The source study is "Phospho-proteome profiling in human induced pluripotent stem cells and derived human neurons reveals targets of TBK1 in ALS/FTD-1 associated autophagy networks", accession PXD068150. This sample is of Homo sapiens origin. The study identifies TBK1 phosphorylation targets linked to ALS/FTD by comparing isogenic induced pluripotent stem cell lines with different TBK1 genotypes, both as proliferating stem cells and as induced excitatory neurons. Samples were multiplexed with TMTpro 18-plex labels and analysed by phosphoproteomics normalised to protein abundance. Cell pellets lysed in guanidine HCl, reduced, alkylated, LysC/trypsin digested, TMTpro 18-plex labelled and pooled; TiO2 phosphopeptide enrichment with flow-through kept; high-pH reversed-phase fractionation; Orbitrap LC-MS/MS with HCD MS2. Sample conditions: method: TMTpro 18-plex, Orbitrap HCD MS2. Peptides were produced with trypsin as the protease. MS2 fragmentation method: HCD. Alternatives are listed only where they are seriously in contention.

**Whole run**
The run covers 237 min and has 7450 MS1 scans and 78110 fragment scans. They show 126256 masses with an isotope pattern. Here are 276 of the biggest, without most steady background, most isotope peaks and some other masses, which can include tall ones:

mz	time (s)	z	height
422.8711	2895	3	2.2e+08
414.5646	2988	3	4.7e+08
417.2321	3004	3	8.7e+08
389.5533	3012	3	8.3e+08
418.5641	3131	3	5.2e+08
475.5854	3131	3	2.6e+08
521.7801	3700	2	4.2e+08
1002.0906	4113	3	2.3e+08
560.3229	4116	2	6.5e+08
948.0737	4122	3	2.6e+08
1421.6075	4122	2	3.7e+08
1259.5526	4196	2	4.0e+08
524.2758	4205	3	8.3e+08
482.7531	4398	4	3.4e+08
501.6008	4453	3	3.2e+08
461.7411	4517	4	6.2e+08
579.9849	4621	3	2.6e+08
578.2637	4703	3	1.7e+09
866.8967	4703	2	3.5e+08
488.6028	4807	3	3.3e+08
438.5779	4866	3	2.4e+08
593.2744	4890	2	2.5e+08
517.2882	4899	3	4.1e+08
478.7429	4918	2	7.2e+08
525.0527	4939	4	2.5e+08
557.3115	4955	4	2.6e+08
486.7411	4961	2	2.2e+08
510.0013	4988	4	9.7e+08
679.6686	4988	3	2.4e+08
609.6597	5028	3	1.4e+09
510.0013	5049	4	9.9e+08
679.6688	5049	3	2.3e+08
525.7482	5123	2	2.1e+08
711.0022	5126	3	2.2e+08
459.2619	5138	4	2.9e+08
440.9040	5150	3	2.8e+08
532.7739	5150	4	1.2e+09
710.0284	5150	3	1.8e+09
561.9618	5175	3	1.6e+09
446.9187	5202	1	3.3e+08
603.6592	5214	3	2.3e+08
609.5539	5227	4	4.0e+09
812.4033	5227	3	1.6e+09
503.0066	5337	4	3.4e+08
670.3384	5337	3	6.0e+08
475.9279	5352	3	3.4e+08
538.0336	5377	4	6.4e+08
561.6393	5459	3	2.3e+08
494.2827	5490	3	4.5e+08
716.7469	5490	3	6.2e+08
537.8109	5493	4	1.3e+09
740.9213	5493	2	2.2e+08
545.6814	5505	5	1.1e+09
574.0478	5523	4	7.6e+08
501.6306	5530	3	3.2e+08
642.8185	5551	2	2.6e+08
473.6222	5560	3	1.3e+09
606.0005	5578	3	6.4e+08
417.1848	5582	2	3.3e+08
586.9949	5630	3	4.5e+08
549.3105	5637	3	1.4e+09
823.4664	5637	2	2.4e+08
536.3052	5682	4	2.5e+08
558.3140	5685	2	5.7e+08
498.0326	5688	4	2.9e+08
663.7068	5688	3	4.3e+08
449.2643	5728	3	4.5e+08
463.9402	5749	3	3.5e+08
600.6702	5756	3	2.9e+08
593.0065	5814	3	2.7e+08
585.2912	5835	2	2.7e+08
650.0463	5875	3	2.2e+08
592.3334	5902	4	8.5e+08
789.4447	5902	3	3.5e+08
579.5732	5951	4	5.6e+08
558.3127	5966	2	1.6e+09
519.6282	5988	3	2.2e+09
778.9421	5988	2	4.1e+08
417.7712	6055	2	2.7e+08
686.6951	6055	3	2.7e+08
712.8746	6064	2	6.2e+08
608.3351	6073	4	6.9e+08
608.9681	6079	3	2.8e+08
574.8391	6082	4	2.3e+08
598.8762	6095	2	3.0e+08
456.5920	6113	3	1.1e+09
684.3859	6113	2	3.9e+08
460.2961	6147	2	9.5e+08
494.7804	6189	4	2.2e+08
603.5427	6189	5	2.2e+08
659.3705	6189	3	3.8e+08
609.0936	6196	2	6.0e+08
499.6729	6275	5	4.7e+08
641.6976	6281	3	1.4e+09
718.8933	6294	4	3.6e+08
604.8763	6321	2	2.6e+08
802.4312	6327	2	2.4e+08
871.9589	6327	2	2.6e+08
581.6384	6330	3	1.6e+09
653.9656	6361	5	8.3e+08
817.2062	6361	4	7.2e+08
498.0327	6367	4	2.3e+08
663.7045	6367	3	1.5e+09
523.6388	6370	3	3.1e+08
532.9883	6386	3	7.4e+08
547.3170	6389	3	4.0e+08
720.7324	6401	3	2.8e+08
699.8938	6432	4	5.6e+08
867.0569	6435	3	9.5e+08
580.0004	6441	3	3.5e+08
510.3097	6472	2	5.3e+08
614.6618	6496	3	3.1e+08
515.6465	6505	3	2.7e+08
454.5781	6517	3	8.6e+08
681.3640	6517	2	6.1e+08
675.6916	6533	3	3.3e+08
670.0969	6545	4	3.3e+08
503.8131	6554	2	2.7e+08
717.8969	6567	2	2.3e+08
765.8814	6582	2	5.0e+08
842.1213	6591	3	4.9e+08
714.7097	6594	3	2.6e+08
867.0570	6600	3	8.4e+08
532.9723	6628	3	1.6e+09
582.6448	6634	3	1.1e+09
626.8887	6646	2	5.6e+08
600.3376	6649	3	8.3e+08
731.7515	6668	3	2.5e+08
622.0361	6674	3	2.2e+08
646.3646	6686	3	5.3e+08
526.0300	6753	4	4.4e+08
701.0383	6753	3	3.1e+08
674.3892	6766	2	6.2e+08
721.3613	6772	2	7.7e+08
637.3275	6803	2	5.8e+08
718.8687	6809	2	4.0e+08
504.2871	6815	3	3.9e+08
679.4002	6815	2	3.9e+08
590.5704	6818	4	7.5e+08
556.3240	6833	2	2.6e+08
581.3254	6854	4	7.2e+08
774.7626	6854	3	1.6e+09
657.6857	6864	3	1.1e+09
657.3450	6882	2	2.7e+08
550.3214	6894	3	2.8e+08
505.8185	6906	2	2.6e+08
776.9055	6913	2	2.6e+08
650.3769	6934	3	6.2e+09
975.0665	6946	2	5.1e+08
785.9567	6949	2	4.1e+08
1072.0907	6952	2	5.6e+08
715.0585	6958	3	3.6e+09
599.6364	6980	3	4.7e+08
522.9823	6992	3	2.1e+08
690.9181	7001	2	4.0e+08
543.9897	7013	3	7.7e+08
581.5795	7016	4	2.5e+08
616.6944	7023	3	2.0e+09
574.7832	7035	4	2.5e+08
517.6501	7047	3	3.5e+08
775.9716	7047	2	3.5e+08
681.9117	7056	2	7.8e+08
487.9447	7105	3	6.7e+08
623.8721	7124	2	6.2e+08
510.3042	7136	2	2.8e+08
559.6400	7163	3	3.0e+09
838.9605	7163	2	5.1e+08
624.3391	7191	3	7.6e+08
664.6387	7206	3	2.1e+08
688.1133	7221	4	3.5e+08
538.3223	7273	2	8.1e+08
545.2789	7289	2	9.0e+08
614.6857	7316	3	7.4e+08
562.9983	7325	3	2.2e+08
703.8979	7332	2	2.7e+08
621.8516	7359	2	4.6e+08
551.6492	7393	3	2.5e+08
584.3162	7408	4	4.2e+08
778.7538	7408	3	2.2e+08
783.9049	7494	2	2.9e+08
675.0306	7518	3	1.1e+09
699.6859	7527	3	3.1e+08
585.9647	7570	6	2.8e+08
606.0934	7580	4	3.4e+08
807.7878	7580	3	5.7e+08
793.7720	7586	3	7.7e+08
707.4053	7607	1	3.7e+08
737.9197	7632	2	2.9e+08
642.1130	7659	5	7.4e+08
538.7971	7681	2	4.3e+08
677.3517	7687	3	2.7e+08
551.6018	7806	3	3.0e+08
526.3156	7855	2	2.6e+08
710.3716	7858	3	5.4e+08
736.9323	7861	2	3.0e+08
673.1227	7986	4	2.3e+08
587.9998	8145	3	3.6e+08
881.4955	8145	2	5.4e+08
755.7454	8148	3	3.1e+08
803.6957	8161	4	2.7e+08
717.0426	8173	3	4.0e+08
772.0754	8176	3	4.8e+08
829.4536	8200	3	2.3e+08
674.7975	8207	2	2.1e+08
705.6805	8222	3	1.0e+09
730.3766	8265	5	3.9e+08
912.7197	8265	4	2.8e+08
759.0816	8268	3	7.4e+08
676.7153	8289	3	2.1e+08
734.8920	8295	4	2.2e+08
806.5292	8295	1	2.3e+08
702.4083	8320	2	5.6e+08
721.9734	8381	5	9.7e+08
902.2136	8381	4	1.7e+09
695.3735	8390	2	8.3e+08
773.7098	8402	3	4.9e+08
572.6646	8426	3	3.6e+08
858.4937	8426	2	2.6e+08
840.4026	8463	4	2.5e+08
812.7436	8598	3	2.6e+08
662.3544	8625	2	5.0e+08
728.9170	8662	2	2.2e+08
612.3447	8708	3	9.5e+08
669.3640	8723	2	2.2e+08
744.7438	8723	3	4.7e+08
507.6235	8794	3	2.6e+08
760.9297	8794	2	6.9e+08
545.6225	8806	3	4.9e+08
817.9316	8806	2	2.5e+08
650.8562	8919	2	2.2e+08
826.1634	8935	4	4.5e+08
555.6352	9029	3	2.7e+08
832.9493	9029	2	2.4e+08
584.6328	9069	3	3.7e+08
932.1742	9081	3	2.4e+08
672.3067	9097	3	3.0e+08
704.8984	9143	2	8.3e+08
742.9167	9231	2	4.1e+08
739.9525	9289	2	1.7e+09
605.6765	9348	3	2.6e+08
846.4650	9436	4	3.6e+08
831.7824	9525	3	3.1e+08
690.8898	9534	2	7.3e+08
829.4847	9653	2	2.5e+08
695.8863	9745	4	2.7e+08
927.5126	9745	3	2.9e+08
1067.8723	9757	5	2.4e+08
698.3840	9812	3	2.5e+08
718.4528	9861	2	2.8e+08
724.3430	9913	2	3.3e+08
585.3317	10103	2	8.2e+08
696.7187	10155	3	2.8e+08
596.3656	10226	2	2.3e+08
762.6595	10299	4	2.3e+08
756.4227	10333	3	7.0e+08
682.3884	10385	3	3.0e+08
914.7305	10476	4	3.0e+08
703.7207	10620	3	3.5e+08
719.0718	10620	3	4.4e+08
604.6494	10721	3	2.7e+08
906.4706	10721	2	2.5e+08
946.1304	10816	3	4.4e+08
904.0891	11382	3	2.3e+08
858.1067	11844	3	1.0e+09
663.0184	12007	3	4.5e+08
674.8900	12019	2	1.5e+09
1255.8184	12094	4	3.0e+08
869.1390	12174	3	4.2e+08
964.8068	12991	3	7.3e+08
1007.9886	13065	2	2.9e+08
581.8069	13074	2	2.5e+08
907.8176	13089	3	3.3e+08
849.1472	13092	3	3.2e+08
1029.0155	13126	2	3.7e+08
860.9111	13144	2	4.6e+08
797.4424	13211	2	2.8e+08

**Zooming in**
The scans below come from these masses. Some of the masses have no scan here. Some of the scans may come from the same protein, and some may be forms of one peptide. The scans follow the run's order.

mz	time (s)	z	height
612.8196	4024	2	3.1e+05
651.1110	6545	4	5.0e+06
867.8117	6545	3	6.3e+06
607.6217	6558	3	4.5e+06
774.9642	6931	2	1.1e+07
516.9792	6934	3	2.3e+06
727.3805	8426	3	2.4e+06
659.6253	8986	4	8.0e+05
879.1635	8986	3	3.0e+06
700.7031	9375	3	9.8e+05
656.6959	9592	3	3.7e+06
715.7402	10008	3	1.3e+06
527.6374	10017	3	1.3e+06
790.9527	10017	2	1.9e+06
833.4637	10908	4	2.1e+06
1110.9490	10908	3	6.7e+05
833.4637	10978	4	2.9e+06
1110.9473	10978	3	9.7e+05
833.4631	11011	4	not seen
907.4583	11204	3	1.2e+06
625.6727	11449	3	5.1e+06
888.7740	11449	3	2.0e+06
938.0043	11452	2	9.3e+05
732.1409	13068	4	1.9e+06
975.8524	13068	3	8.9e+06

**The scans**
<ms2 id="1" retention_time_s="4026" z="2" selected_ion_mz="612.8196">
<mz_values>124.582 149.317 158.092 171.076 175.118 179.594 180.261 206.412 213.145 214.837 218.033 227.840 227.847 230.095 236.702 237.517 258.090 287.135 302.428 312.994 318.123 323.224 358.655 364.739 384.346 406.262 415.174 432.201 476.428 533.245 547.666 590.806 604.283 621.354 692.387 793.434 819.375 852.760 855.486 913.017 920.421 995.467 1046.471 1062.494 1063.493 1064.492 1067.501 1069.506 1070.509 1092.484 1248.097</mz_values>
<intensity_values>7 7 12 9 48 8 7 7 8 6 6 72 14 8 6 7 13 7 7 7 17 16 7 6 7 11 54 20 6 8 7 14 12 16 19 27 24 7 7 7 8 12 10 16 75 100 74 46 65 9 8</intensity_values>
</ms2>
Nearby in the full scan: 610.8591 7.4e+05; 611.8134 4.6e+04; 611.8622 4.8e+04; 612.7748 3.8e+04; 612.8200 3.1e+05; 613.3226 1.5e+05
Labelled peaks: 175.118 (y1); 432.201 (y3); 533.245 (y4); 604.283 (y5); 819.375 (y7); 406.262 (b1); 621.354 (b3); 692.387 (b4); 793.434 (b5); 158.092 (y1-NH3); 318.123 (y2-NH3); 415.174 (y3-NH3); 287.135 (int. SQA)
Call: [TMTpro]-TSQATPC[Carbamidomethyl]R
Probability correct: 99%

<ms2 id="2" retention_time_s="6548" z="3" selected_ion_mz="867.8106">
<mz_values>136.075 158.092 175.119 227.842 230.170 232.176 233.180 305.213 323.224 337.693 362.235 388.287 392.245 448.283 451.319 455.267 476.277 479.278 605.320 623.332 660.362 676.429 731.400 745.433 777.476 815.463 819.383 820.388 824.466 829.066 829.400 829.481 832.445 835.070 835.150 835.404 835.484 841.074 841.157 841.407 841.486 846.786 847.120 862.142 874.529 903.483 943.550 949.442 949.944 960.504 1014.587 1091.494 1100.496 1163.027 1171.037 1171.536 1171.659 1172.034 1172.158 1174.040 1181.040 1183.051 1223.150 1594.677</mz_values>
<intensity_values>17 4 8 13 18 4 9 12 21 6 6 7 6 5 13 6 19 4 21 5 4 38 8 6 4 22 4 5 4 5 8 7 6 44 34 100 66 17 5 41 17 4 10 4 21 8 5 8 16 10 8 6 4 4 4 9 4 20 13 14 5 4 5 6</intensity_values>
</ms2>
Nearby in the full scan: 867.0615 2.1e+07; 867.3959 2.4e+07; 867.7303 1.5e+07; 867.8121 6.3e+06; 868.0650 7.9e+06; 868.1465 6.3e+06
Labelled peaks: 451.319 (y1); 676.429 (y3); 777.476 (y4); 874.529 (y5); 362.235 (b1); 476.277 (b2); 660.362 (b4); 731.400 (b5); 832.445 (b6); 903.483 (b7); 960.504 (b8); 745.433 (b10++); 943.550 (y6-H3PO4); 1014.587 (y7-H3PO4); 815.463 (b12-H3PO4++); 448.283 (a2); 835.150 (precursor-H3PO4+++); 862.142 (precursor-NH3+++); 305.213 (tag ion); 835.484 (precursor-H3PO4+++ isotope)
Call: [TMTpro]-GNPSATAGPK[TMTpro]AS[Phospho]PTPQK[TMTpro]
Probability correct: 99%

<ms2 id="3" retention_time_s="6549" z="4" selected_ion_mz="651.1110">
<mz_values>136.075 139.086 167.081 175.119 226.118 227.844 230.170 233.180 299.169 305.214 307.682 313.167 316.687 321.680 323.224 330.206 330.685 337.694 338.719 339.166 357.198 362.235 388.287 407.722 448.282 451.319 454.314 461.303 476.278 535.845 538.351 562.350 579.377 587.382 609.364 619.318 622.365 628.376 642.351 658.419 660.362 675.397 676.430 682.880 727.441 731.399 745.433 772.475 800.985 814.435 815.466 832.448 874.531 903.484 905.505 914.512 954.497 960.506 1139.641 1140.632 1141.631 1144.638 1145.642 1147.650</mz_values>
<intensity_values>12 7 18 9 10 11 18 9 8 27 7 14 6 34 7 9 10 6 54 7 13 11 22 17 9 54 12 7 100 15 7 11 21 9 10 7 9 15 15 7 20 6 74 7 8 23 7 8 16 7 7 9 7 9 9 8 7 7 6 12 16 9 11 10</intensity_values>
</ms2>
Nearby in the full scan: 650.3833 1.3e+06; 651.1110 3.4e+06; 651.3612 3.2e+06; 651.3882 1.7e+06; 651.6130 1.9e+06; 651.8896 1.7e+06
Same neutral mass as scan 2, in a different charge state and at about the same time. Shared peaks include scan 2's b5, b6, b7, b8, b10++, y1, y3 and y5.
Labelled peaks: 451.319 (y1); 579.377 (y2); 676.430 (y3); 338.719 (y3++); 874.531 (y5); 362.235 (b1); 476.278 (b2); 660.362 (b4); 731.399 (b5); 832.448 (b6); 903.484 (b7); 960.506 (b8); 745.433 (b10++); 562.350 (y2-NH3); 658.419 (y3-H2O); 330.206 (y3-NH3++); 772.475 (y9-H3PO4++); 800.985 (y10-H3PO4++); 642.351 (b4-H2O); 814.435 (b6-H2O); 815.466 (b12-H3PO4++); 914.512 (b14-H3PO4++); 954.497 (b14-H2O++); 448.282 (a2); 226.118 (int. PQ); 587.382 (int. GPK[TMTpro]); 305.214 (tag ion)
Call: [TMTpro]-GNPSATAGPK[TMTpro]AS[Phospho]PTPQK[TMTpro]
Probability correct: 95%

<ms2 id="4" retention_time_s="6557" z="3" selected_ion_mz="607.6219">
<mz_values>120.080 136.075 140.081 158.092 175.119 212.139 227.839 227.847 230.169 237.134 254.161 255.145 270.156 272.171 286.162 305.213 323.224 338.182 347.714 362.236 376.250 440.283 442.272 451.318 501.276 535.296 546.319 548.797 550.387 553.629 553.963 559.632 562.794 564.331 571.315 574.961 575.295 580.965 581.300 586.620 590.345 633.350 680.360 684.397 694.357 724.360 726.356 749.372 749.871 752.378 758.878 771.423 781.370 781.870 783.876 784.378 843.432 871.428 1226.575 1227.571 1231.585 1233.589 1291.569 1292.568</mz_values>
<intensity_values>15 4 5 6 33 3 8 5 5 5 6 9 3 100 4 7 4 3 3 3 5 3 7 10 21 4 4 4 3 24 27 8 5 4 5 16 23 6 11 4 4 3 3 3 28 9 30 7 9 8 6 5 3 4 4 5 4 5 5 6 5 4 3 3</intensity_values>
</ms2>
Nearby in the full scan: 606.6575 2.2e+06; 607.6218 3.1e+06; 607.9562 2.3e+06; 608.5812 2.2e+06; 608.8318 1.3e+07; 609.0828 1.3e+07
Labelled peaks: 175.119 (y1); 272.171 (y2); 376.250 (b1); 564.331 (b3); 724.360 (b4); 871.428 (b5); 562.794 (b7++); 158.092 (y1-NH3); 254.161 (y2-H2O); 255.145 (y2-NH3); 546.319 (b3-H2O); 726.356 (b10-H3PO4++); 843.432 (a5); 574.961 (precursor-H3PO4+++); 120.080 (Imm-F); 305.213 (tag ion); 575.295 (precursor-H3PO4+++ isotope)
Call: [TMTpro]-ATSC[Carbamidomethyl]FPRPM[Oxidation]T[Phospho]PR
Probability correct: 99%

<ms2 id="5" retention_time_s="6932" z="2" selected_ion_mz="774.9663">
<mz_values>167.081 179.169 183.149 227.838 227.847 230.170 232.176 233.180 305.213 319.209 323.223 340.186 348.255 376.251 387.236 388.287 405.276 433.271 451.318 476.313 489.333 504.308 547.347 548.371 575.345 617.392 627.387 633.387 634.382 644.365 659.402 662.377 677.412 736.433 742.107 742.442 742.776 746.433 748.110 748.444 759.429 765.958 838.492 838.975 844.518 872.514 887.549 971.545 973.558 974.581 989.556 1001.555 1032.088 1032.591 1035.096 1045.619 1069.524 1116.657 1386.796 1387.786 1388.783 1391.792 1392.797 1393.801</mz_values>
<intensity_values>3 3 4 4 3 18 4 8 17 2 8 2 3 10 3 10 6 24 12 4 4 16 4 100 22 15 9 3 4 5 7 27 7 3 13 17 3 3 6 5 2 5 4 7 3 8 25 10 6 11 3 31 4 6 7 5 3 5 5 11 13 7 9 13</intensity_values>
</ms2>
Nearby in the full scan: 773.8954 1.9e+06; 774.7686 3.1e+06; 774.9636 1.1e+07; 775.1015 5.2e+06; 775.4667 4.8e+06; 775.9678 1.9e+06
Labelled peaks: 451.318 (y1); 548.371 (y2); 677.412 (y3); 887.549 (y5); 974.581 (y6); 1045.619 (y7); 1116.657 (y8); 433.271 (b1); 504.308 (b2); 575.345 (b3); 662.377 (b4); 759.429 (b5); 872.514 (b6); 1001.555 (b7); 659.402 (y3-H2O); 387.236 (y4-NH3++); 644.365 (b4-H2O); 405.276 (a1); 476.313 (a2); 547.347 (a3); 634.382 (a4); 844.518 (a6); 973.558 (a7); 765.958 (precursor-H2O++); 340.186 (int. PLE); 305.213 (tag ion)
Call: [TMTpro]-QAASPLEPK[TMTpro]
Probability correct: 99%

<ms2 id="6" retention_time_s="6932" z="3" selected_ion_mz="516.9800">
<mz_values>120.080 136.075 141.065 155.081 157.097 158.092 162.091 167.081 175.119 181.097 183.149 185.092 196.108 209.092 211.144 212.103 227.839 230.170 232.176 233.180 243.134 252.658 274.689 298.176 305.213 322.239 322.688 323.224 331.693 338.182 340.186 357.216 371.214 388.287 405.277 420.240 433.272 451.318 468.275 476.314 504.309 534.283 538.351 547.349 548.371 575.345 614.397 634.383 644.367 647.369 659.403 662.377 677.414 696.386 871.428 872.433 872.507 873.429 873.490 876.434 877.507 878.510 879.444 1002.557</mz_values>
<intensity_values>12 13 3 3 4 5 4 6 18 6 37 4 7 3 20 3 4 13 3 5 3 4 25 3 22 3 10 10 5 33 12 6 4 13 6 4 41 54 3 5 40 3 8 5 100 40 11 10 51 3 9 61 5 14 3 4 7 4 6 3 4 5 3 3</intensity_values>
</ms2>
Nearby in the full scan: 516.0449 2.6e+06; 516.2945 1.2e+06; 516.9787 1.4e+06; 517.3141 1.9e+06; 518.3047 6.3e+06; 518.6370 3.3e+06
Same neutral mass as scan 5, at another charge and at about the same time. The peaks in common include that scan's b1, b2, b3, b4, b6, y1, y2 and y3.
Labelled peaks: 451.318 (y1); 548.371 (y2); 274.689 (y2++); 677.414 (y3); 433.272 (b1); 504.309 (b2); 575.345 (b3); 662.377 (b4); 872.507 (b6); 659.403 (y3-H2O); 644.367 (b4-H2O); 405.277 (a1); 476.314 (a2); 547.349 (a3); 634.383 (a4); 157.097 (int. SP-CO); 167.081 (int. SP-H2O); 183.149 (int. PL-CO); 185.092 (int. SP); 211.144 (int. PL); 243.134 (int. LE); 298.176 (int. SPL); 340.186 (int. PLE); 305.213 (tag ion)
Call: [TMTpro]-QAASPLEPK[TMTpro]
Probability correct: 99%

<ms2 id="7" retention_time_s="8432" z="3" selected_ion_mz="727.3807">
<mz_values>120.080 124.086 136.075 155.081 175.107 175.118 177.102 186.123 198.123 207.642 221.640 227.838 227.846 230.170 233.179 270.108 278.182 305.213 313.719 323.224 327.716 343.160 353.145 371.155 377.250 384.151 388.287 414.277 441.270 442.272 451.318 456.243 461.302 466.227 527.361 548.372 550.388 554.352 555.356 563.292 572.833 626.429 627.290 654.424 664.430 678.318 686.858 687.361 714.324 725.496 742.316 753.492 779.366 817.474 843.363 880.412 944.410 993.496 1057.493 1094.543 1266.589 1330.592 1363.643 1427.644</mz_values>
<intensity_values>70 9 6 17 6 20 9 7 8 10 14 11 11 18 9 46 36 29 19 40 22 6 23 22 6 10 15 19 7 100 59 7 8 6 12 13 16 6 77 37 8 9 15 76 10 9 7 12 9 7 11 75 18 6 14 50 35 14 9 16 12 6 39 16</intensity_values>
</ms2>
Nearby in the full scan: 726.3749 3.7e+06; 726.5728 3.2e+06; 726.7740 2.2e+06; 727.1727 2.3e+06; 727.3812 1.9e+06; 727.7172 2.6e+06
Labelled peaks: 175.118 (y1); 627.290 (y5); 742.316 (y6); 843.363 (y7); 944.410 (y8); 1057.493 (y9); 1330.592 (y12); 1427.644 (y13); 714.324 (y13++); 442.272 (b1); 221.640 (b1++); 555.356 (b2); 278.182 (b2++); 654.424 (b3); 327.716 (b3++); 753.492 (b4); 377.250 (b4++); 563.292 (y5-CH4SO); 678.318 (y6-CH4SO); 779.366 (y7-CH4SO); 880.412 (y8-CH4SO); 993.496 (y9-CH4SO); 1094.543 (y10-CH4SO); 1266.589 (y12-CH4SO); 1363.643 (y13-CH4SO); 414.277 (a1); 527.361 (a2); 626.429 (a3); 725.496 (a4); 155.081 (int. PG); 270.108 (int. PGD); 371.155 (int. PGDT); 120.080 (Imm-F); 305.213 (tag ion)
Call: [TMTpro]-HLVVPGDTITTDTGFM[Oxidation]R
Probability correct: 99%

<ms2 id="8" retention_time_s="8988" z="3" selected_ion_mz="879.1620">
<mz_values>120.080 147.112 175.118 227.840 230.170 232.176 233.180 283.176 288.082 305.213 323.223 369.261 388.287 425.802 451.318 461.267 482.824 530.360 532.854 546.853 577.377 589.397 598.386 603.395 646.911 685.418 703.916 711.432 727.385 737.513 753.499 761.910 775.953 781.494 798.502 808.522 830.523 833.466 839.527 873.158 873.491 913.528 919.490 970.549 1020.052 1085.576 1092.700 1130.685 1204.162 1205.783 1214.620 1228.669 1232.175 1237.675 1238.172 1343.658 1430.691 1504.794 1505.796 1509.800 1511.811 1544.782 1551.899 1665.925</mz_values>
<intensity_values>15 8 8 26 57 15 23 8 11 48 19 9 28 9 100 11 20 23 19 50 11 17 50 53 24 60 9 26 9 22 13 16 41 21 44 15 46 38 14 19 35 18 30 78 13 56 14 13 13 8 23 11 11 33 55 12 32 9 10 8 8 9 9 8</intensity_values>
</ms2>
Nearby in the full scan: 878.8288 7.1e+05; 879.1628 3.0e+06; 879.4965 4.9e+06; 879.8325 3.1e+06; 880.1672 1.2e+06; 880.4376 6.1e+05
Labelled peaks: 451.318 (y1); 598.386 (y2); 685.418 (y3); 798.502 (y4); 913.528 (y5); 970.549 (y6); 1085.576 (y7); 1214.620 (y8); 1343.658 (y9); 1430.691 (y10); 737.513 (b1); 369.261 (b1++); 425.802 (b2++); 482.824 (b3++); 1092.700 (b4); 546.853 (b4++); 1205.783 (b5); 603.395 (b5++); 646.911 (b6++); 711.432 (b7++); 775.953 (b8++); 1665.925 (b9); 833.466 (b9++); 919.490 (b11++); 873.158 (precursor-H2O+++); 873.491 (precursor-NH3+++); 288.082 (int. N[Deamidated]GD); 120.080 (Imm-F); 305.213 (tag ion)
Call: [TMTpro]-K[TMTpro]INQLSEEN[Deamidated]GDLSFK[TMTpro]
Probability correct: 99%

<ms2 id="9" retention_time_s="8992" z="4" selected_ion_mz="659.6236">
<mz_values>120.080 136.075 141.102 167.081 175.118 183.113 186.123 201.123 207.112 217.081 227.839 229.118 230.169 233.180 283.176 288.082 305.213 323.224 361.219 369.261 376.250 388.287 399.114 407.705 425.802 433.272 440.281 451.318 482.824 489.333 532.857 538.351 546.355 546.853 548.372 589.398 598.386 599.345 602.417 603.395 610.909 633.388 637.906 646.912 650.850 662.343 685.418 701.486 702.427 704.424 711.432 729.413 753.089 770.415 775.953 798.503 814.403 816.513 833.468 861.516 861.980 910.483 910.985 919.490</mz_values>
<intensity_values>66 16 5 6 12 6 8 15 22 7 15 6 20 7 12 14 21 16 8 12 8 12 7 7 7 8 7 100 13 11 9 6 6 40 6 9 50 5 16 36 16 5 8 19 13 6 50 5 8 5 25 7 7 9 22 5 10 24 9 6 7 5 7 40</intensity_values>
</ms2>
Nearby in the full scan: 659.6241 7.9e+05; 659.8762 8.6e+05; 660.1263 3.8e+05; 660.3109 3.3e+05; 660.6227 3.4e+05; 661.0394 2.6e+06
Same neutral mass as scan 8, at another charge and at about the same time. Recurring here: scan 8's b7++, b8++, b9++, b11++, y1, y2, y3 and y4.
Labelled peaks: 451.318 (y1); 598.386 (y2); 685.418 (y3); 798.503 (y4); 369.261 (b1++); 425.802 (b2++); 482.824 (b3++); 546.853 (b4++); 603.395 (b5++); 646.912 (b6++); 711.432 (b7++); 775.953 (b8++); 833.468 (b9++); 861.980 (b10++); 919.490 (b11++); 637.906 (b6-H2O++); 702.427 (b7-H2O++); 910.483 (b11-H2O++); 910.985 (b11-NH3++); 183.113 (int. LS-H2O); 201.123 (int. LS); 217.081 (int. SE); 229.118 (int. DL); 288.082 (int. N[Deamidated]GD); 120.080 (Imm-F); 305.213 (tag ion)
Call: [TMTpro]-K[TMTpro]INQLSEEN[Deamidated]GDLSFK[TMTpro]
Probability correct: 98%

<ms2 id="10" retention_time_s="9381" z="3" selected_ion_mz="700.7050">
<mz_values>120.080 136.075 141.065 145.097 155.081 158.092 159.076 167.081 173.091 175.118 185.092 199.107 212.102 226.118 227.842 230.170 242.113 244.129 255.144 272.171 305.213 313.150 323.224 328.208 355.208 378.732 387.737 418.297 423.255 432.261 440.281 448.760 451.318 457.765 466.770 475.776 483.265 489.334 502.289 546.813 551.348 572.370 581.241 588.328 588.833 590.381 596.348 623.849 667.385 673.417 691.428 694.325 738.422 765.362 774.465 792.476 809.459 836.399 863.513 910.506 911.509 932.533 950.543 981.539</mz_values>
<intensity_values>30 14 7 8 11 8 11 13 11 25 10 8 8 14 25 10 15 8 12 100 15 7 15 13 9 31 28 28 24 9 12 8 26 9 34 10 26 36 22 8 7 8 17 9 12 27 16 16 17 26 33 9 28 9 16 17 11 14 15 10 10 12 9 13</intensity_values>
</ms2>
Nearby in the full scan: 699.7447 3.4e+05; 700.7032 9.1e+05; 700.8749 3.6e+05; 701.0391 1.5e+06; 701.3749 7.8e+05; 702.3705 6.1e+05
Labelled peaks: 175.118 (y1); 272.171 (y2); 581.241 (y5); 694.325 (y6); 765.362 (y7); 836.399 (y8); 418.297 (b1); 489.334 (b2); 590.381 (b3); 691.428 (b4); 792.476 (b5); 863.513 (b6); 950.543 (b7); 158.092 (y1-NH3); 255.144 (y2-NH3); 355.208 (y3-H3PO4); 483.265 (y5-H3PO4); 596.348 (y6-H3PO4); 667.385 (y7-H3PO4); 738.422 (y8-H3PO4); 809.459 (y9-H3PO4); 910.506 (y10-H3PO4); 981.539 (y11-H3PO4); 572.370 (b3-H2O); 673.417 (b4-H2O); 774.465 (b5-H2O); 932.533 (b7-H2O); 141.065 (int. AS-H2O); 145.097 (int. AT-CO); 155.081 (int. AT-H2O); 159.076 (int. AS); 173.091 (int. AT); 226.118 (int. AAT-H2O); 244.129 (int. AAT); 305.213 (tag ion); 911.509 (y10-H3PO4 isotope)
Call: [TMTpro]-IATTTASAATAAAIGAT[Phospho]PR
Probability correct: 99%

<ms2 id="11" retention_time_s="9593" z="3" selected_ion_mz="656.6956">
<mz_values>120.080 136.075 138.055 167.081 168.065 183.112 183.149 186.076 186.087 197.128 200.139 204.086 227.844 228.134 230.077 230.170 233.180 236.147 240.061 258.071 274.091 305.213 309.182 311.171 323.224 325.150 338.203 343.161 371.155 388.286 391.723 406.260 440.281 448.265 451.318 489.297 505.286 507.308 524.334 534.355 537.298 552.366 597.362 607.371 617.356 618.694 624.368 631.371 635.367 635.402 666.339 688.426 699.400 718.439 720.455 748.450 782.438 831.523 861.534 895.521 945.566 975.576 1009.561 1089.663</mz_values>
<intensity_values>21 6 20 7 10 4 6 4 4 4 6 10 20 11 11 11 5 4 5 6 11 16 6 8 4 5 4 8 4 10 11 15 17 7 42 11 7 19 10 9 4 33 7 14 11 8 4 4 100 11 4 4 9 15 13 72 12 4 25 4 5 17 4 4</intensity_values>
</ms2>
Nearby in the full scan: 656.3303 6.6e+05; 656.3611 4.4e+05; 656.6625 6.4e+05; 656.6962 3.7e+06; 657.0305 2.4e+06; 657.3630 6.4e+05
Labelled peaks: 451.318 (y1); 552.366 (y2); 699.400 (y3); 406.260 (b1); 507.308 (b2); 635.367 (b3); 748.450 (b4); 861.534 (b5); 975.576 (b6); 534.355 (y2-H2O); 635.402 (y3-CH4SO); 782.438 (y4-H3PO4); 391.723 (y4-H3PO4++); 895.521 (y5-H3PO4); 448.265 (y5-H3PO4++); 1009.561 (y6-H3PO4); 505.286 (y6-H3PO4++); 489.297 (b2-H2O); 617.356 (b3-H2O); 607.371 (a3); 720.455 (a4); 200.139 (int. IN-CO); 228.134 (int. IN); 305.213 (tag ion)
Call: [TMTpro]-TTQIINIT[Phospho]M[Oxidation]TK[TMTpro]
Probability correct: 99%

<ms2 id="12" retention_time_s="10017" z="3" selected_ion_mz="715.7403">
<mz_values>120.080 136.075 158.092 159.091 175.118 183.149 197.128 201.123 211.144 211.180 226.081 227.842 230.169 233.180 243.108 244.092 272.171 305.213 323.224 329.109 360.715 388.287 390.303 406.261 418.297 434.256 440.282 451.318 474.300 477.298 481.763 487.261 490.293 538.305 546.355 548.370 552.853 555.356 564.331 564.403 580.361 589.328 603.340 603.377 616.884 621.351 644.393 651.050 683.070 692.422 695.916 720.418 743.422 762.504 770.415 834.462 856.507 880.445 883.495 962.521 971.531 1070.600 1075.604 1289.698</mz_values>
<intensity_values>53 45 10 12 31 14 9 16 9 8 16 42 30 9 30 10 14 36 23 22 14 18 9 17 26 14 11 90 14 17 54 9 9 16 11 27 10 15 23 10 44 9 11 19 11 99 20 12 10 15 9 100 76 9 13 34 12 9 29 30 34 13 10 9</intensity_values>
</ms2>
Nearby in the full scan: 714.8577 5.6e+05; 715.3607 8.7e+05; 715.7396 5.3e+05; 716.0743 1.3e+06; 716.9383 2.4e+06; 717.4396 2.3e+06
Labelled peaks: 451.318 (y1); 580.361 (y2); 743.422 (y3); 856.507 (y4); 971.531 (y5); 1070.600 (y6); 406.261 (b1); 477.298 (b2); 564.331 (b3); 621.351 (b4); 720.418 (b5); 834.462 (b6); 962.521 (b7); 1075.604 (b8); 1289.698 (b10); 603.340 (b4-H2O); 692.422 (a5); 243.108 (int. NQ); 136.075 (Imm-Y); 305.213 (tag ion)
Call: [TMTpro]-TASGVNQLVDIYEK[TMTpro]
Probability correct: 99%

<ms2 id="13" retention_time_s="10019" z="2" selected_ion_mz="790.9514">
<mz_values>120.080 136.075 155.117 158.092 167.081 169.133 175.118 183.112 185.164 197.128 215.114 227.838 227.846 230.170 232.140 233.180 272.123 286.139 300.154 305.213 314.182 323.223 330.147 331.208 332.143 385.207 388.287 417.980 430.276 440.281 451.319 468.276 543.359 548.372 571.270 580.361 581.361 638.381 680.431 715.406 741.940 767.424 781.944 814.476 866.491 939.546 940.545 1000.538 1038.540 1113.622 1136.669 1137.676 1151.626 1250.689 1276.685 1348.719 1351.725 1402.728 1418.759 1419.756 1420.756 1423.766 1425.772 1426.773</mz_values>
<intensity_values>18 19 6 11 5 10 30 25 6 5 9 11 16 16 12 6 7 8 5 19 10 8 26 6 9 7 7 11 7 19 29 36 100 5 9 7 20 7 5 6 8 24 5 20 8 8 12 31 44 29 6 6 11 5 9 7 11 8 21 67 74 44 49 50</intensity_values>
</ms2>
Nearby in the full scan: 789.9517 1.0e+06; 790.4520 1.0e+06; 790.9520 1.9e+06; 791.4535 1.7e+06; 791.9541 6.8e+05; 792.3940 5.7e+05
Labelled peaks: 175.118 (y1); 232.140 (y2); 331.208 (y3); 430.276 (y4); 543.359 (y5); 715.406 (y7); 814.476 (y8); 1000.538 (y10); 1113.622 (y11); 468.276 (b1); 581.361 (b2); 638.381 (b3); 767.424 (b4); 866.491 (b5); 1038.540 (b7); 1151.626 (b8); 1250.689 (b9); 158.092 (y1-NH3); 215.114 (y2-NH3); 314.182 (y3-NH3); 440.281 (a1); 781.944 (precursor-H2O++); 272.123 (int. VGD); 286.139 (int. GEV); 300.154 (int. IGE); 385.207 (int. VGDI); 136.075 (Imm-Y); 305.213 (tag ion)
Call: [TMTpro]-YIGEVGDIVVGR
Probability correct: 99%

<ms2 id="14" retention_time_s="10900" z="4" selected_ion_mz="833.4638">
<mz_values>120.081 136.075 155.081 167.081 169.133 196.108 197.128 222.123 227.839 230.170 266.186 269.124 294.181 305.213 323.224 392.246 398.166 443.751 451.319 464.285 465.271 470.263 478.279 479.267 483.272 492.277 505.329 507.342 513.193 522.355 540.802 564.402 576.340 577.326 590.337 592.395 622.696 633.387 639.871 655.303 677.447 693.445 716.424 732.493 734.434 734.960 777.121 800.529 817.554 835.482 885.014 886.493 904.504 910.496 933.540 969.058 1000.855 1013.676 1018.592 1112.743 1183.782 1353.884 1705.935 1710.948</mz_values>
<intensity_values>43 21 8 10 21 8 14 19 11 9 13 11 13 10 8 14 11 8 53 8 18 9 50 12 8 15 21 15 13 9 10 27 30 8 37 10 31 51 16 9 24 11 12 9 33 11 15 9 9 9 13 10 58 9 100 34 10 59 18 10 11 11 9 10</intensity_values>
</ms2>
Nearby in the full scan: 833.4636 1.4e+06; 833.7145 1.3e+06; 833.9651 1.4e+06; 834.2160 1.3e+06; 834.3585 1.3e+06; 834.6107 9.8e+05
Labelled peaks: 451.319 (y1); 817.554 (y4); 1013.676 (y6); 507.342 (y6++); 1112.743 (y7); 1183.782 (y8); 592.395 (y8++); 1353.884 (y10); 677.447 (y10++); 734.960 (y11++); 885.014 (y14++); 933.540 (y15++); 622.696 (y15+++); 969.058 (y16++); 1018.592 (y17++); 777.121 (y20+++); 392.246 (b1); 505.329 (b2); 633.387 (b3); 734.434 (b4); 835.482 (b5); 800.529 (y4-NH3); 716.424 (b4-H2O); 904.504 (b6-H3PO4); 155.081 (int. PG); 169.133 (int. PV-CO); 197.128 (int. PV); 269.124 (int. PGN); 294.181 (int. PPV); 398.166 (int. PGNE); 464.285 (int. PPVVA); 513.193 (int. PGNEN[Deamidated]); 305.213 (tag ion)
Call: [TMTpro]-SLQTTS[Phospho]PPVVAPGNEN[Deamidated]GLAVPVPLRK[TMTpro]
Probability correct: 90%

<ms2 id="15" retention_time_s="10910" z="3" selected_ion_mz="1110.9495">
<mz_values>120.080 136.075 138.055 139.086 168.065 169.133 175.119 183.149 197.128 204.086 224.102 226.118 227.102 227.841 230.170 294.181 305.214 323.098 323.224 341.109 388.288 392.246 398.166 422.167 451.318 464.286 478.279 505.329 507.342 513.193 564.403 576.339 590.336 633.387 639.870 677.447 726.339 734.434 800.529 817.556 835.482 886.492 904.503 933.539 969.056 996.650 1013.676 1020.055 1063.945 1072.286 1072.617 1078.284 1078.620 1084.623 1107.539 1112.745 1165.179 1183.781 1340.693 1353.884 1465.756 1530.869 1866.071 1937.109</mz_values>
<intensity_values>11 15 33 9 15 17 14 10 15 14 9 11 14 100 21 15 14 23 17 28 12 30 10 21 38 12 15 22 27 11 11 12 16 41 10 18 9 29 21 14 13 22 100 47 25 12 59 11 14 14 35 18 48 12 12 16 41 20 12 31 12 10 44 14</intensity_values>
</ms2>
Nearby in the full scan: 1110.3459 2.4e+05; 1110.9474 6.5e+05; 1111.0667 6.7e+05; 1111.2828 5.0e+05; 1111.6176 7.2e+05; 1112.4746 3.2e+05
Same neutral mass as scan 14, at another charge and at about the same time. Shared peaks include scan 14's y6, y6++, y7, y8, y10, y10++, y15++ and y16++.
Labelled peaks: 451.318 (y1); 817.556 (y4); 1013.676 (y6); 507.342 (y6++); 1112.745 (y7); 1183.781 (y8); 1353.884 (y10); 677.447 (y10++); 1866.071 (y15); 933.539 (y15++); 1937.109 (y16); 969.056 (y16++); 1165.179 (y20++); 392.246 (b1); 505.329 (b2); 633.387 (b3); 734.434 (b4); 835.482 (b5); 1465.756 (b11); 800.529 (y4-NH3); 996.650 (y6-NH3); 904.503 (b6-H3PO4); 1078.284 (precursor-H3PO4+++); 169.133 (int. PV-CO); 197.128 (int. PV); 226.118 (int. APG); 294.181 (int. PPV); 398.166 (int. PGNE); 464.286 (int. PPVVA); 513.193 (int. PGNEN[Deamidated]); 305.214 (tag ion); 1078.620 (precursor-H3PO4+++ isotope)
Call: [TMTpro]-SLQTTS[Phospho]PPVVAPGNEN[Deamidated]GLAVPVPLRK[TMTpro]
Probability correct: 85%
Other possibilities: [TMTpro]-SLQTTS[Phospho]PPVVAPGN[Deamidated]ENGLAVPVPLRK[TMTpro] - 5%

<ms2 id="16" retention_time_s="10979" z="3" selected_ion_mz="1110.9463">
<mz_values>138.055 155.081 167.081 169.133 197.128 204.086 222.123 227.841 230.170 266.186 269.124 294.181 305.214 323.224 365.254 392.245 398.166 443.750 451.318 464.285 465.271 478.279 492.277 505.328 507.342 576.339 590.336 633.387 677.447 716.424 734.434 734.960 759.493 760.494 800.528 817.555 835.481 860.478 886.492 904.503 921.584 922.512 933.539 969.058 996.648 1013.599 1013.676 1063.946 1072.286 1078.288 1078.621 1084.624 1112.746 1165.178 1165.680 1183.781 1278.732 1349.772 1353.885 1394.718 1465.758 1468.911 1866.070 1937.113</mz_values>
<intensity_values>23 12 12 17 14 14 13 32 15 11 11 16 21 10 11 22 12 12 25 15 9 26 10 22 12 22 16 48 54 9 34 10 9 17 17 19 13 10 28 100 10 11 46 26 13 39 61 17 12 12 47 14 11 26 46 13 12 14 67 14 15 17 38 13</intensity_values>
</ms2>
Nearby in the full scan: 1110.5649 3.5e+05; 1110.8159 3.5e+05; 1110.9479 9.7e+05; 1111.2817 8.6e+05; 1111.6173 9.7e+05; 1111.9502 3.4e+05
Same neutral mass as scan 14, in a different charge state. Recurring here: that scan's y6++, y7, y8, y10, y10++, y11++, y15++ and y16++.
Labelled peaks: 451.318 (y1); 817.555 (y4); 1013.676 (y6); 507.342 (y6++); 1112.746 (y7); 1183.781 (y8); 1353.885 (y10); 677.447 (y10++); 1468.911 (y11); 734.960 (y11++); 1866.070 (y15); 933.539 (y15++); 1937.113 (y16); 969.058 (y16++); 1165.178 (y20++); 392.245 (b1); 505.328 (b2); 633.387 (b3); 734.434 (b4); 835.481 (b5); 1394.718 (b10); 1465.758 (b11); 800.528 (y4-NH3); 996.648 (y6-NH3); 716.424 (b4-H2O); 904.503 (b6-H3PO4); 1078.288 (precursor-H3PO4+++); 155.081 (int. PG); 169.133 (int. PV-CO); 197.128 (int. PV); 269.124 (int. PGN); 294.181 (int. PPV); 398.166 (int. PGNE); 464.285 (int. PPVVA); 305.214 (tag ion); 1165.680 (y20++ isotope)
Call: [TMTpro]-SLQTTS[Phospho]PPVVAPGNEN[Deamidated]GLAVPVPLRK[TMTpro]
Probability correct: 90%

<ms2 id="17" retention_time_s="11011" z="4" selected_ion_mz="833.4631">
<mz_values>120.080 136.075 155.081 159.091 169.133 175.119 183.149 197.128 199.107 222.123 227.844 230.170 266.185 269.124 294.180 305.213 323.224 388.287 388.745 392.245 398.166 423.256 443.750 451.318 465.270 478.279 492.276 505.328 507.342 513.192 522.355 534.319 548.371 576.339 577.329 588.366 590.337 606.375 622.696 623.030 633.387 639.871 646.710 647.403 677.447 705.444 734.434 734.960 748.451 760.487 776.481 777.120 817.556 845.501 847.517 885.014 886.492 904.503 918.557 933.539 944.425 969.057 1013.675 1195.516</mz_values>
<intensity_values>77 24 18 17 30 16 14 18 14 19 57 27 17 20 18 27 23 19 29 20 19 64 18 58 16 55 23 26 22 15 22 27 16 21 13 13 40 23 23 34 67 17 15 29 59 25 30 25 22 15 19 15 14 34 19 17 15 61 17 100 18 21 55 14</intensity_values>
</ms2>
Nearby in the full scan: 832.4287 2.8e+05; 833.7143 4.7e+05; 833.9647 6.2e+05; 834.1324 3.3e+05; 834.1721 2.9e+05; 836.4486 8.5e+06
Same precursor as scan 14, but 2 min later. The peaks in common include that scan's y6++, y10++, y11++, y14++, y15++, y15+++, y16++ and y20+++.
Labelled peaks: 451.318 (y1); 817.556 (y4); 1013.675 (y6); 507.342 (y6++); 677.447 (y10++); 734.960 (y11++); 885.014 (y14++); 933.539 (y15++); 622.696 (y15+++); 969.057 (y16++); 777.120 (y20+++); 392.245 (b1); 505.328 (b2); 633.387 (b3); 734.434 (b4); 904.503 (b6-H3PO4); 269.124 (int. PGN); 294.180 (int. PPV); 398.166 (int. PGNE); 513.192 (int. PGNEN[Deamidated]); 305.213 (tag ion); 623.030 (y15+++ isotope)
Call: [TMTpro]-SLQTTS[Phospho]PPVVAPGNEN[Deamidated]GLAVPVPLRK[TMTpro]
Probability correct: 85%

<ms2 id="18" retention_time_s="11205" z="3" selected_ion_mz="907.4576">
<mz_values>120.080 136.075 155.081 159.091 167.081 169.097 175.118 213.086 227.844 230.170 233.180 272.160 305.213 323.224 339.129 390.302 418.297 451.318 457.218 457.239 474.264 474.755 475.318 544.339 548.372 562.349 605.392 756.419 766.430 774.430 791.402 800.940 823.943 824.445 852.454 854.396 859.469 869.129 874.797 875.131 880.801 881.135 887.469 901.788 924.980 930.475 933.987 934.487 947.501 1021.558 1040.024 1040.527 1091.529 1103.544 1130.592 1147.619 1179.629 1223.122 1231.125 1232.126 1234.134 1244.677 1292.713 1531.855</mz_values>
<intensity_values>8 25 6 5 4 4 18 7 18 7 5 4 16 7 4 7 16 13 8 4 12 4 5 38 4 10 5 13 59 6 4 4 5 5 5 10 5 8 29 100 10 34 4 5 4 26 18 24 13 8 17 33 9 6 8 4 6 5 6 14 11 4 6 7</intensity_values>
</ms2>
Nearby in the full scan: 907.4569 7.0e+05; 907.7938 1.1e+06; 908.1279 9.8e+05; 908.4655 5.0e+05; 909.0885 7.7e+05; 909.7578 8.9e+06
Labelled peaks: 175.118 (y1); 474.264 (y4); 947.501 (y8); 1147.619 (y10); 1531.855 (y14); 766.430 (y14++); 823.943 (y15++); 852.454 (y16++); 418.297 (b1); 475.318 (b2); 562.349 (b3); 774.430 (b5); 457.239 (y4-NH3); 930.475 (y8-NH3); 1130.592 (y10-NH3); 544.339 (b3-H2O); 756.419 (b5-H2O); 390.302 (a1); 874.797 (precursor-H3PO4+++); 901.788 (precursor-NH3+++); 272.160 (int. SAL); 136.075 (Imm-Y); 305.213 (tag ion); 824.445 (y15++ isotope)
Call: [TMTpro]-LGSPDY[Phospho]GN[Deamidated]SALLSLPGYRPTTR
Probability correct: 85%

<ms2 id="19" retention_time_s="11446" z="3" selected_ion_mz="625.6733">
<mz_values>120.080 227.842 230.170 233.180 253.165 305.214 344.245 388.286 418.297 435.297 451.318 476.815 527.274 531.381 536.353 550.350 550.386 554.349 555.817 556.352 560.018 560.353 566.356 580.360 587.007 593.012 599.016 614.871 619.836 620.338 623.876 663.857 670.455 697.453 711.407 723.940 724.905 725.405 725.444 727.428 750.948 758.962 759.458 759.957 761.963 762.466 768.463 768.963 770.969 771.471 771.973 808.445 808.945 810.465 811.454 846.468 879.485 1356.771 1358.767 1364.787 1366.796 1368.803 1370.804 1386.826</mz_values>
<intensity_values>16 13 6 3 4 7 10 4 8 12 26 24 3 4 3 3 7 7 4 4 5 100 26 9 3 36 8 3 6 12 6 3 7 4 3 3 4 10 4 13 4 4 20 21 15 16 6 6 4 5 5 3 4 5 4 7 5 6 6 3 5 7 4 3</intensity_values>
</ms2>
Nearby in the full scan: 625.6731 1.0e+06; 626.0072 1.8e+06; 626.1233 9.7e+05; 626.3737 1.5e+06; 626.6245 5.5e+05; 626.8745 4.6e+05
Labelled peaks: 451.318 (y1); 580.360 (y2); 727.428 (y3); 418.297 (b1); 531.381 (b2); 344.245 (b3++); 810.465 (y4-H3PO4); 670.455 (b3-NH3); 435.297 (b5-H3PO4++); 663.857 (b8-H3PO4++); 593.012 (precursor-H3PO4+++); 120.080 (Imm-F); 305.214 (tag ion)
Call: [TMTpro]-ILRLS[Phospho]T[Phospho]FEK[TMTpro]
Probability correct: 99%

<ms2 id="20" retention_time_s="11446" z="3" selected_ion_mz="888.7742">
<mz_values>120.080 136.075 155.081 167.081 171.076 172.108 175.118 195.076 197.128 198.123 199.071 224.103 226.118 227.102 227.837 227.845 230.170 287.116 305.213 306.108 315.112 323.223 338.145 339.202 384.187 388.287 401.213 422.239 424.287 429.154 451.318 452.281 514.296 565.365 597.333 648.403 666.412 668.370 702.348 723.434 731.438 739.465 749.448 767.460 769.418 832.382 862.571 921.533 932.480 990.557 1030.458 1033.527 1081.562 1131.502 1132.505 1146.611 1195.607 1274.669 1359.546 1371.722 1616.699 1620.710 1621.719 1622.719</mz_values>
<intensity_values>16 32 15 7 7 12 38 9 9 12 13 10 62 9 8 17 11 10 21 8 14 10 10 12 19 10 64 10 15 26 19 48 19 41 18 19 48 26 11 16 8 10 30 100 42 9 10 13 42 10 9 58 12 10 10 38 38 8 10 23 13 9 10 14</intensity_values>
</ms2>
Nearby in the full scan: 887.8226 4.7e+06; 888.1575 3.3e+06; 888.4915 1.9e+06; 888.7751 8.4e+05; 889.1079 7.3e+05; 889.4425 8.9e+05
Labelled peaks: 175.118 (y1); 401.213 (y3); 514.296 (y4); 1030.458 (y8); 1131.502 (y9); 452.281 (b1); 565.365 (b2); 666.412 (b3); 767.460 (b4); 921.533 (b6); 1081.562 (b7); 1195.607 (b8); 384.187 (y3-NH3); 597.333 (y5-H3PO4); 668.370 (y6-H3PO4); 769.418 (y7-H3PO4); 932.480 (y8-H3PO4); 1033.527 (y9-H3PO4); 1146.611 (y10-H3PO4); 1371.722 (y12-H3PO4); 648.403 (b3-H2O); 749.448 (b4-H2O); 424.287 (a1); 739.465 (a4); 155.081 (int. PG); 198.123 (int. PQ-CO); 226.118 (int. PQ); 227.102 (int. PE); 315.112 (int. PGC[Carbamidomethyl]); 339.202 (int. PQL); 429.154 (int. PGC[Carbamidomethyl]N); 120.080 (Imm-F); 136.075 (Imm-Y); 305.213 (tag ion); 1132.505 (y9 isotope)
Call: [TMTpro]-FLTTPGC[Carbamidomethyl]NPQLTYTAT[Phospho]LPER
Probability correct: 99%

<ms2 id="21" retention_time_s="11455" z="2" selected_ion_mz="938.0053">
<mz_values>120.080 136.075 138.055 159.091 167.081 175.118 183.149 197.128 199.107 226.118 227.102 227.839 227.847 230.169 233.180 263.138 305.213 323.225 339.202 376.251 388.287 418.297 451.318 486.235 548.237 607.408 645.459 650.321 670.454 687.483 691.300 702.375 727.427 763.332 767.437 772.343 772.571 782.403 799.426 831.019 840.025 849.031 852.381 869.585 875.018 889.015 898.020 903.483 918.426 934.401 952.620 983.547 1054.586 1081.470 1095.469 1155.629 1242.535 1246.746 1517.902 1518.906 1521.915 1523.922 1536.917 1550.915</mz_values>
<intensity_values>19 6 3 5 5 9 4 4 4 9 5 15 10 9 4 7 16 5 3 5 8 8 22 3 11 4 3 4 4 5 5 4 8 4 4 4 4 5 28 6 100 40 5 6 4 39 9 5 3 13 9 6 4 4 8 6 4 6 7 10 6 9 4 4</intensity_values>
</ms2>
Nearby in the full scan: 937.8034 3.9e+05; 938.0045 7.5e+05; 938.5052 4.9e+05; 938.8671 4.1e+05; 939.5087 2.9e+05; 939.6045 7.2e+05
The same neutral mass as scan 19, in a different charge state and at about the same time. Recurring here: scan 19's b1, y1 and y3.
Labelled peaks: 451.318 (y1); 727.427 (y3); 418.297 (b1); 687.483 (b3); 670.454 (b3-NH3); 869.585 (b5-H3PO4); 889.015 (precursor-H3PO4++); 120.080 (Imm-F); 305.213 (tag ion)
Call: [TMTpro]-ILRLS[Phospho]T[Phospho]FEK[TMTpro]
Probability correct: 98%
Likely also present: [TMTpro]-ANC[Carbamidomethyl]SDNEFTQALTAAIPPESLTR (3+, m/z 937.47): 175.118 (y1); 650.321 (b3); 702.375 (y6); 799.426 (y7); 852.381 (b5); 983.547 (y9); 1054.586 (y10); 1095.469 (b7); 1155.629 (y11); 1242.535 (b8)

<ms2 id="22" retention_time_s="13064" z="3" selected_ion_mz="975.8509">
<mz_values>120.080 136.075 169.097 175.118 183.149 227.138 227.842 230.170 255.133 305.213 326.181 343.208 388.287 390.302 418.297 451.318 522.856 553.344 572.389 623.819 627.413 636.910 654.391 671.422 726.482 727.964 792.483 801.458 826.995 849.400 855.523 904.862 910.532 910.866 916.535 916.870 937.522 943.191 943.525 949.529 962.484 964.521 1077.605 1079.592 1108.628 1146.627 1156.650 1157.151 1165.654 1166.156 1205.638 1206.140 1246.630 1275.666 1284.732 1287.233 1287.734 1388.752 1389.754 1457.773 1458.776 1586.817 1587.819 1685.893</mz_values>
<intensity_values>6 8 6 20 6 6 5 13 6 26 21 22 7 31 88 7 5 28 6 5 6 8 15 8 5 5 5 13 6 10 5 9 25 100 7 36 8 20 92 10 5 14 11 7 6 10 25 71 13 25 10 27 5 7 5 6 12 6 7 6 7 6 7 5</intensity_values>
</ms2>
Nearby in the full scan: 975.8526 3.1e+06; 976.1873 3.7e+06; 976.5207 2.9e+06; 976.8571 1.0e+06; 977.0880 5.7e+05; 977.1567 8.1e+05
Labelled peaks: 175.118 (y1); 343.208 (y3); 553.344 (y5); 654.391 (y6); 801.458 (y7); 964.521 (y8); 1077.605 (y9); 418.297 (b1); 522.856 (b4++); 572.389 (b5++); 636.910 (b6++); 326.181 (y3-NH3); 1146.627 (y10-H3PO4); 1275.666 (y11-H3PO4); 1388.752 (y12-H3PO4); 1205.638 (y18-H3PO4++); 671.422 (b7-H3PO4++); 727.964 (b8-H3PO4++); 792.483 (b9-H3PO4++); 390.302 (a1); 943.191 (precursor-H3PO4+++); 627.413 (int. PPK[TMTpro]); 726.482 (int. PPK[TMTpro]V); 855.523 (int. PPK[TMTpro]VE); 120.080 (Imm-F); 136.075 (Imm-Y); 305.213 (tag ion); 1206.140 (y18-H3PO4++ isotope); 1389.754 (y12-H3PO4 isotope)
Call: [TMTpro]-LPPK[TMTpro]VES[Phospho]LES[Phospho]LYFTPIPAR
Probability correct: 99%

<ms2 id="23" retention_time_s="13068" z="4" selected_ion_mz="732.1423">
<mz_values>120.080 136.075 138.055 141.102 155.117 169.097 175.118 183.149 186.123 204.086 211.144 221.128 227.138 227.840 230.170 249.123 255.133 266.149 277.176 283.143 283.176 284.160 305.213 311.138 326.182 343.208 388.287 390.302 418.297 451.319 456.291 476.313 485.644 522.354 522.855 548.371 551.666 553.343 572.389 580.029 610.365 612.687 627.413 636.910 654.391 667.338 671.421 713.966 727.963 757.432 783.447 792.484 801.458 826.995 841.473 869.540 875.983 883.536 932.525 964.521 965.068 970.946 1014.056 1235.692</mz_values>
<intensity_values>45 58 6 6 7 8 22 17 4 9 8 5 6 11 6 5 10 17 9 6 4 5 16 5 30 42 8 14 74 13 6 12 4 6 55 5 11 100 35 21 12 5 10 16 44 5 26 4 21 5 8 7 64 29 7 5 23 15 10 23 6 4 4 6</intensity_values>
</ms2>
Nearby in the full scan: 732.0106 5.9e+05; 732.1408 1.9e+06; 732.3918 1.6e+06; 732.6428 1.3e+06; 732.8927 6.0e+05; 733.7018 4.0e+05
The same neutral mass as scan 22, at another charge and at about the same time. The peaks in common include scan 22's b5++, b6++, y1, y3, y5, y6, y7 and y8.
Labelled peaks: 175.118 (y1); 343.208 (y3); 456.291 (y4); 553.343 (y5); 277.176 (y5++); 654.391 (y6); 801.458 (y7); 964.521 (y8); 418.297 (b1); 522.855 (b4++); 572.389 (b5++); 636.910 (b6++); 841.473 (b9++); 326.182 (y3-NH3); 783.447 (y7-H2O); 671.421 (b7-H3PO4++); 727.963 (b8-H3PO4++); 792.484 (b9-H3PO4++); 875.983 (b10-H3PO4++); 932.525 (b11-H3PO4++); 1014.056 (b12-H3PO4++); 390.302 (a1); 141.102 (int. PA-CO); 169.097 (int. PA); 183.149 (int. PI-CO); 211.144 (int. PI); 221.128 (int. FT-CO); 249.123 (int. FT); 283.143 (int. YF-CO); 311.138 (int. YF); 627.413 (int. PPK[TMTpro]); 120.080 (Imm-F); 136.075 (Imm-Y); 305.213 (tag ion)
Call: [TMTpro]-LPPK[TMTpro]VES[Phospho]LES[Phospho]LYFTPIPAR
Probability correct: 99%

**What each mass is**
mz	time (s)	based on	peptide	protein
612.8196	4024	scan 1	[TMTpro]-TSQATPC[Carbamidomethyl]R	USP54
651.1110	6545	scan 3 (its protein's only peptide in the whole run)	[TMTpro]-GNPSATAGPK[TMTpro]AS[Phospho]PTPQK[TMTpro]	DCX (rests on one peptide)
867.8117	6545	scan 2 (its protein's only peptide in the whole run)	[TMTpro]-GNPSATAGPK[TMTpro]AS[Phospho]PTPQK[TMTpro]	DCX (rests on one peptide)
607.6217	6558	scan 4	[TMTpro]-ATSC[Carbamidomethyl]FPRPM[Oxidation]T[Phospho]PR	NUMA1
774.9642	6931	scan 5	[TMTpro]-QAASPLEPK[TMTpro]	NUMA1
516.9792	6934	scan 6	[TMTpro]-QAASPLEPK[TMTpro]	NUMA1
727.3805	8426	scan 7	[TMTpro]-HLVVPGDTITTDTGFM[Oxidation]R	EXOSC2
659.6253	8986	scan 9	[TMTpro]-K[TMTpro]INQLSEEN[Deamidated]GDLSFK[TMTpro]	NUMA1
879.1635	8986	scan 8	[TMTpro]-K[TMTpro]INQLSEEN[Deamidated]GDLSFK[TMTpro]	NUMA1
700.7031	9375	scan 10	[TMTpro]-IATTTASAATAAAIGAT[Phospho]PR	NUMA1
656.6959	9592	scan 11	[TMTpro]-TTQIINIT[Phospho]M[Oxidation]TK[TMTpro]	NUMA1
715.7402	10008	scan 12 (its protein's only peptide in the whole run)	[TMTpro]-TASGVNQLVDIYEK[TMTpro]	CACNA2D1 (rests on one peptide)
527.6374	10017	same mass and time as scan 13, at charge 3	[TMTpro]-YIGEVGDIVVGR	EXOSC2
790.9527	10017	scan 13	[TMTpro]-YIGEVGDIVVGR	EXOSC2
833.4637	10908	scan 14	[TMTpro]-SLQTTS[Phospho]PPVVAPGNEN[Deamidated]GLAVPVPLRK[TMTpro]	STK10
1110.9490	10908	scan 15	[TMTpro]-SLQTTS[Phospho]PPVVAPGNEN[Deamidated]GLAVPVPLRK[TMTpro]	STK10
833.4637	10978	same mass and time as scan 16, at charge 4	[TMTpro]-SLQTTS[Phospho]PPVVAPGNEN[Deamidated]GLAVPVPLRK[TMTpro]	STK10
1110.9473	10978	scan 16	[TMTpro]-SLQTTS[Phospho]PPVVAPGNEN[Deamidated]GLAVPVPLRK[TMTpro]	STK10
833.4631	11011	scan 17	[TMTpro]-SLQTTS[Phospho]PPVVAPGNEN[Deamidated]GLAVPVPLRK[TMTpro]	STK10
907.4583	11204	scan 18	[TMTpro]-LGSPDY[Phospho]GN[Deamidated]SALLSLPGYRPTTR	NUMA1
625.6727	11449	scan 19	[TMTpro]-ILRLS[Phospho]T[Phospho]FEK[TMTpro]	STK10
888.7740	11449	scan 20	[TMTpro]-FLTTPGC[Carbamidomethyl]NPQLTYTAT[Phospho]LPER	USP54
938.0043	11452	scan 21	[TMTpro]-ILRLS[Phospho]T[Phospho]FEK[TMTpro]	STK10
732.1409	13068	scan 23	[TMTpro]-LPPK[TMTpro]VES[Phospho]LES[Phospho]LYFTPIPAR	NUMA1
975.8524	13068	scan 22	[TMTpro]-LPPK[TMTpro]VES[Phospho]LES[Phospho]LYFTPIPAR	NUMA1

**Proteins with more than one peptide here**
- Scans 1 and 20: 2 peptides of Ubiquitin carboxyl-terminal hydrolase 54 (USP54, Q70EL1). These scans cover residues 1388-1395 and 1556-1575 of its 1684 residues.
- Scans 4, 5, 6, 8, 9, 10, 11, 18, 22 and 23: 7 peptides of Nuclear mitotic apparatus protein 1 (NUMA1, Q14980). These scans cover residues 268-276, 312-326, 1763-1781, 1811-1821, 1860-1881, 2006-2017 and 2090-2108 of its 2115 residues.
- Scans 7 and 13: 2 peptides of Exosome complex component RRP4 (EXOSC2, Q13868). These scans cover residues 25-41 and 76-87 of its 293 residues.
- Scans 14, 15, 16, 17, 19 and 21: 2 peptides of Serine/threonine-protein kinase 10 (STK10, O94804). These scans cover residues 9-17 and 387-412 of its 968 residues.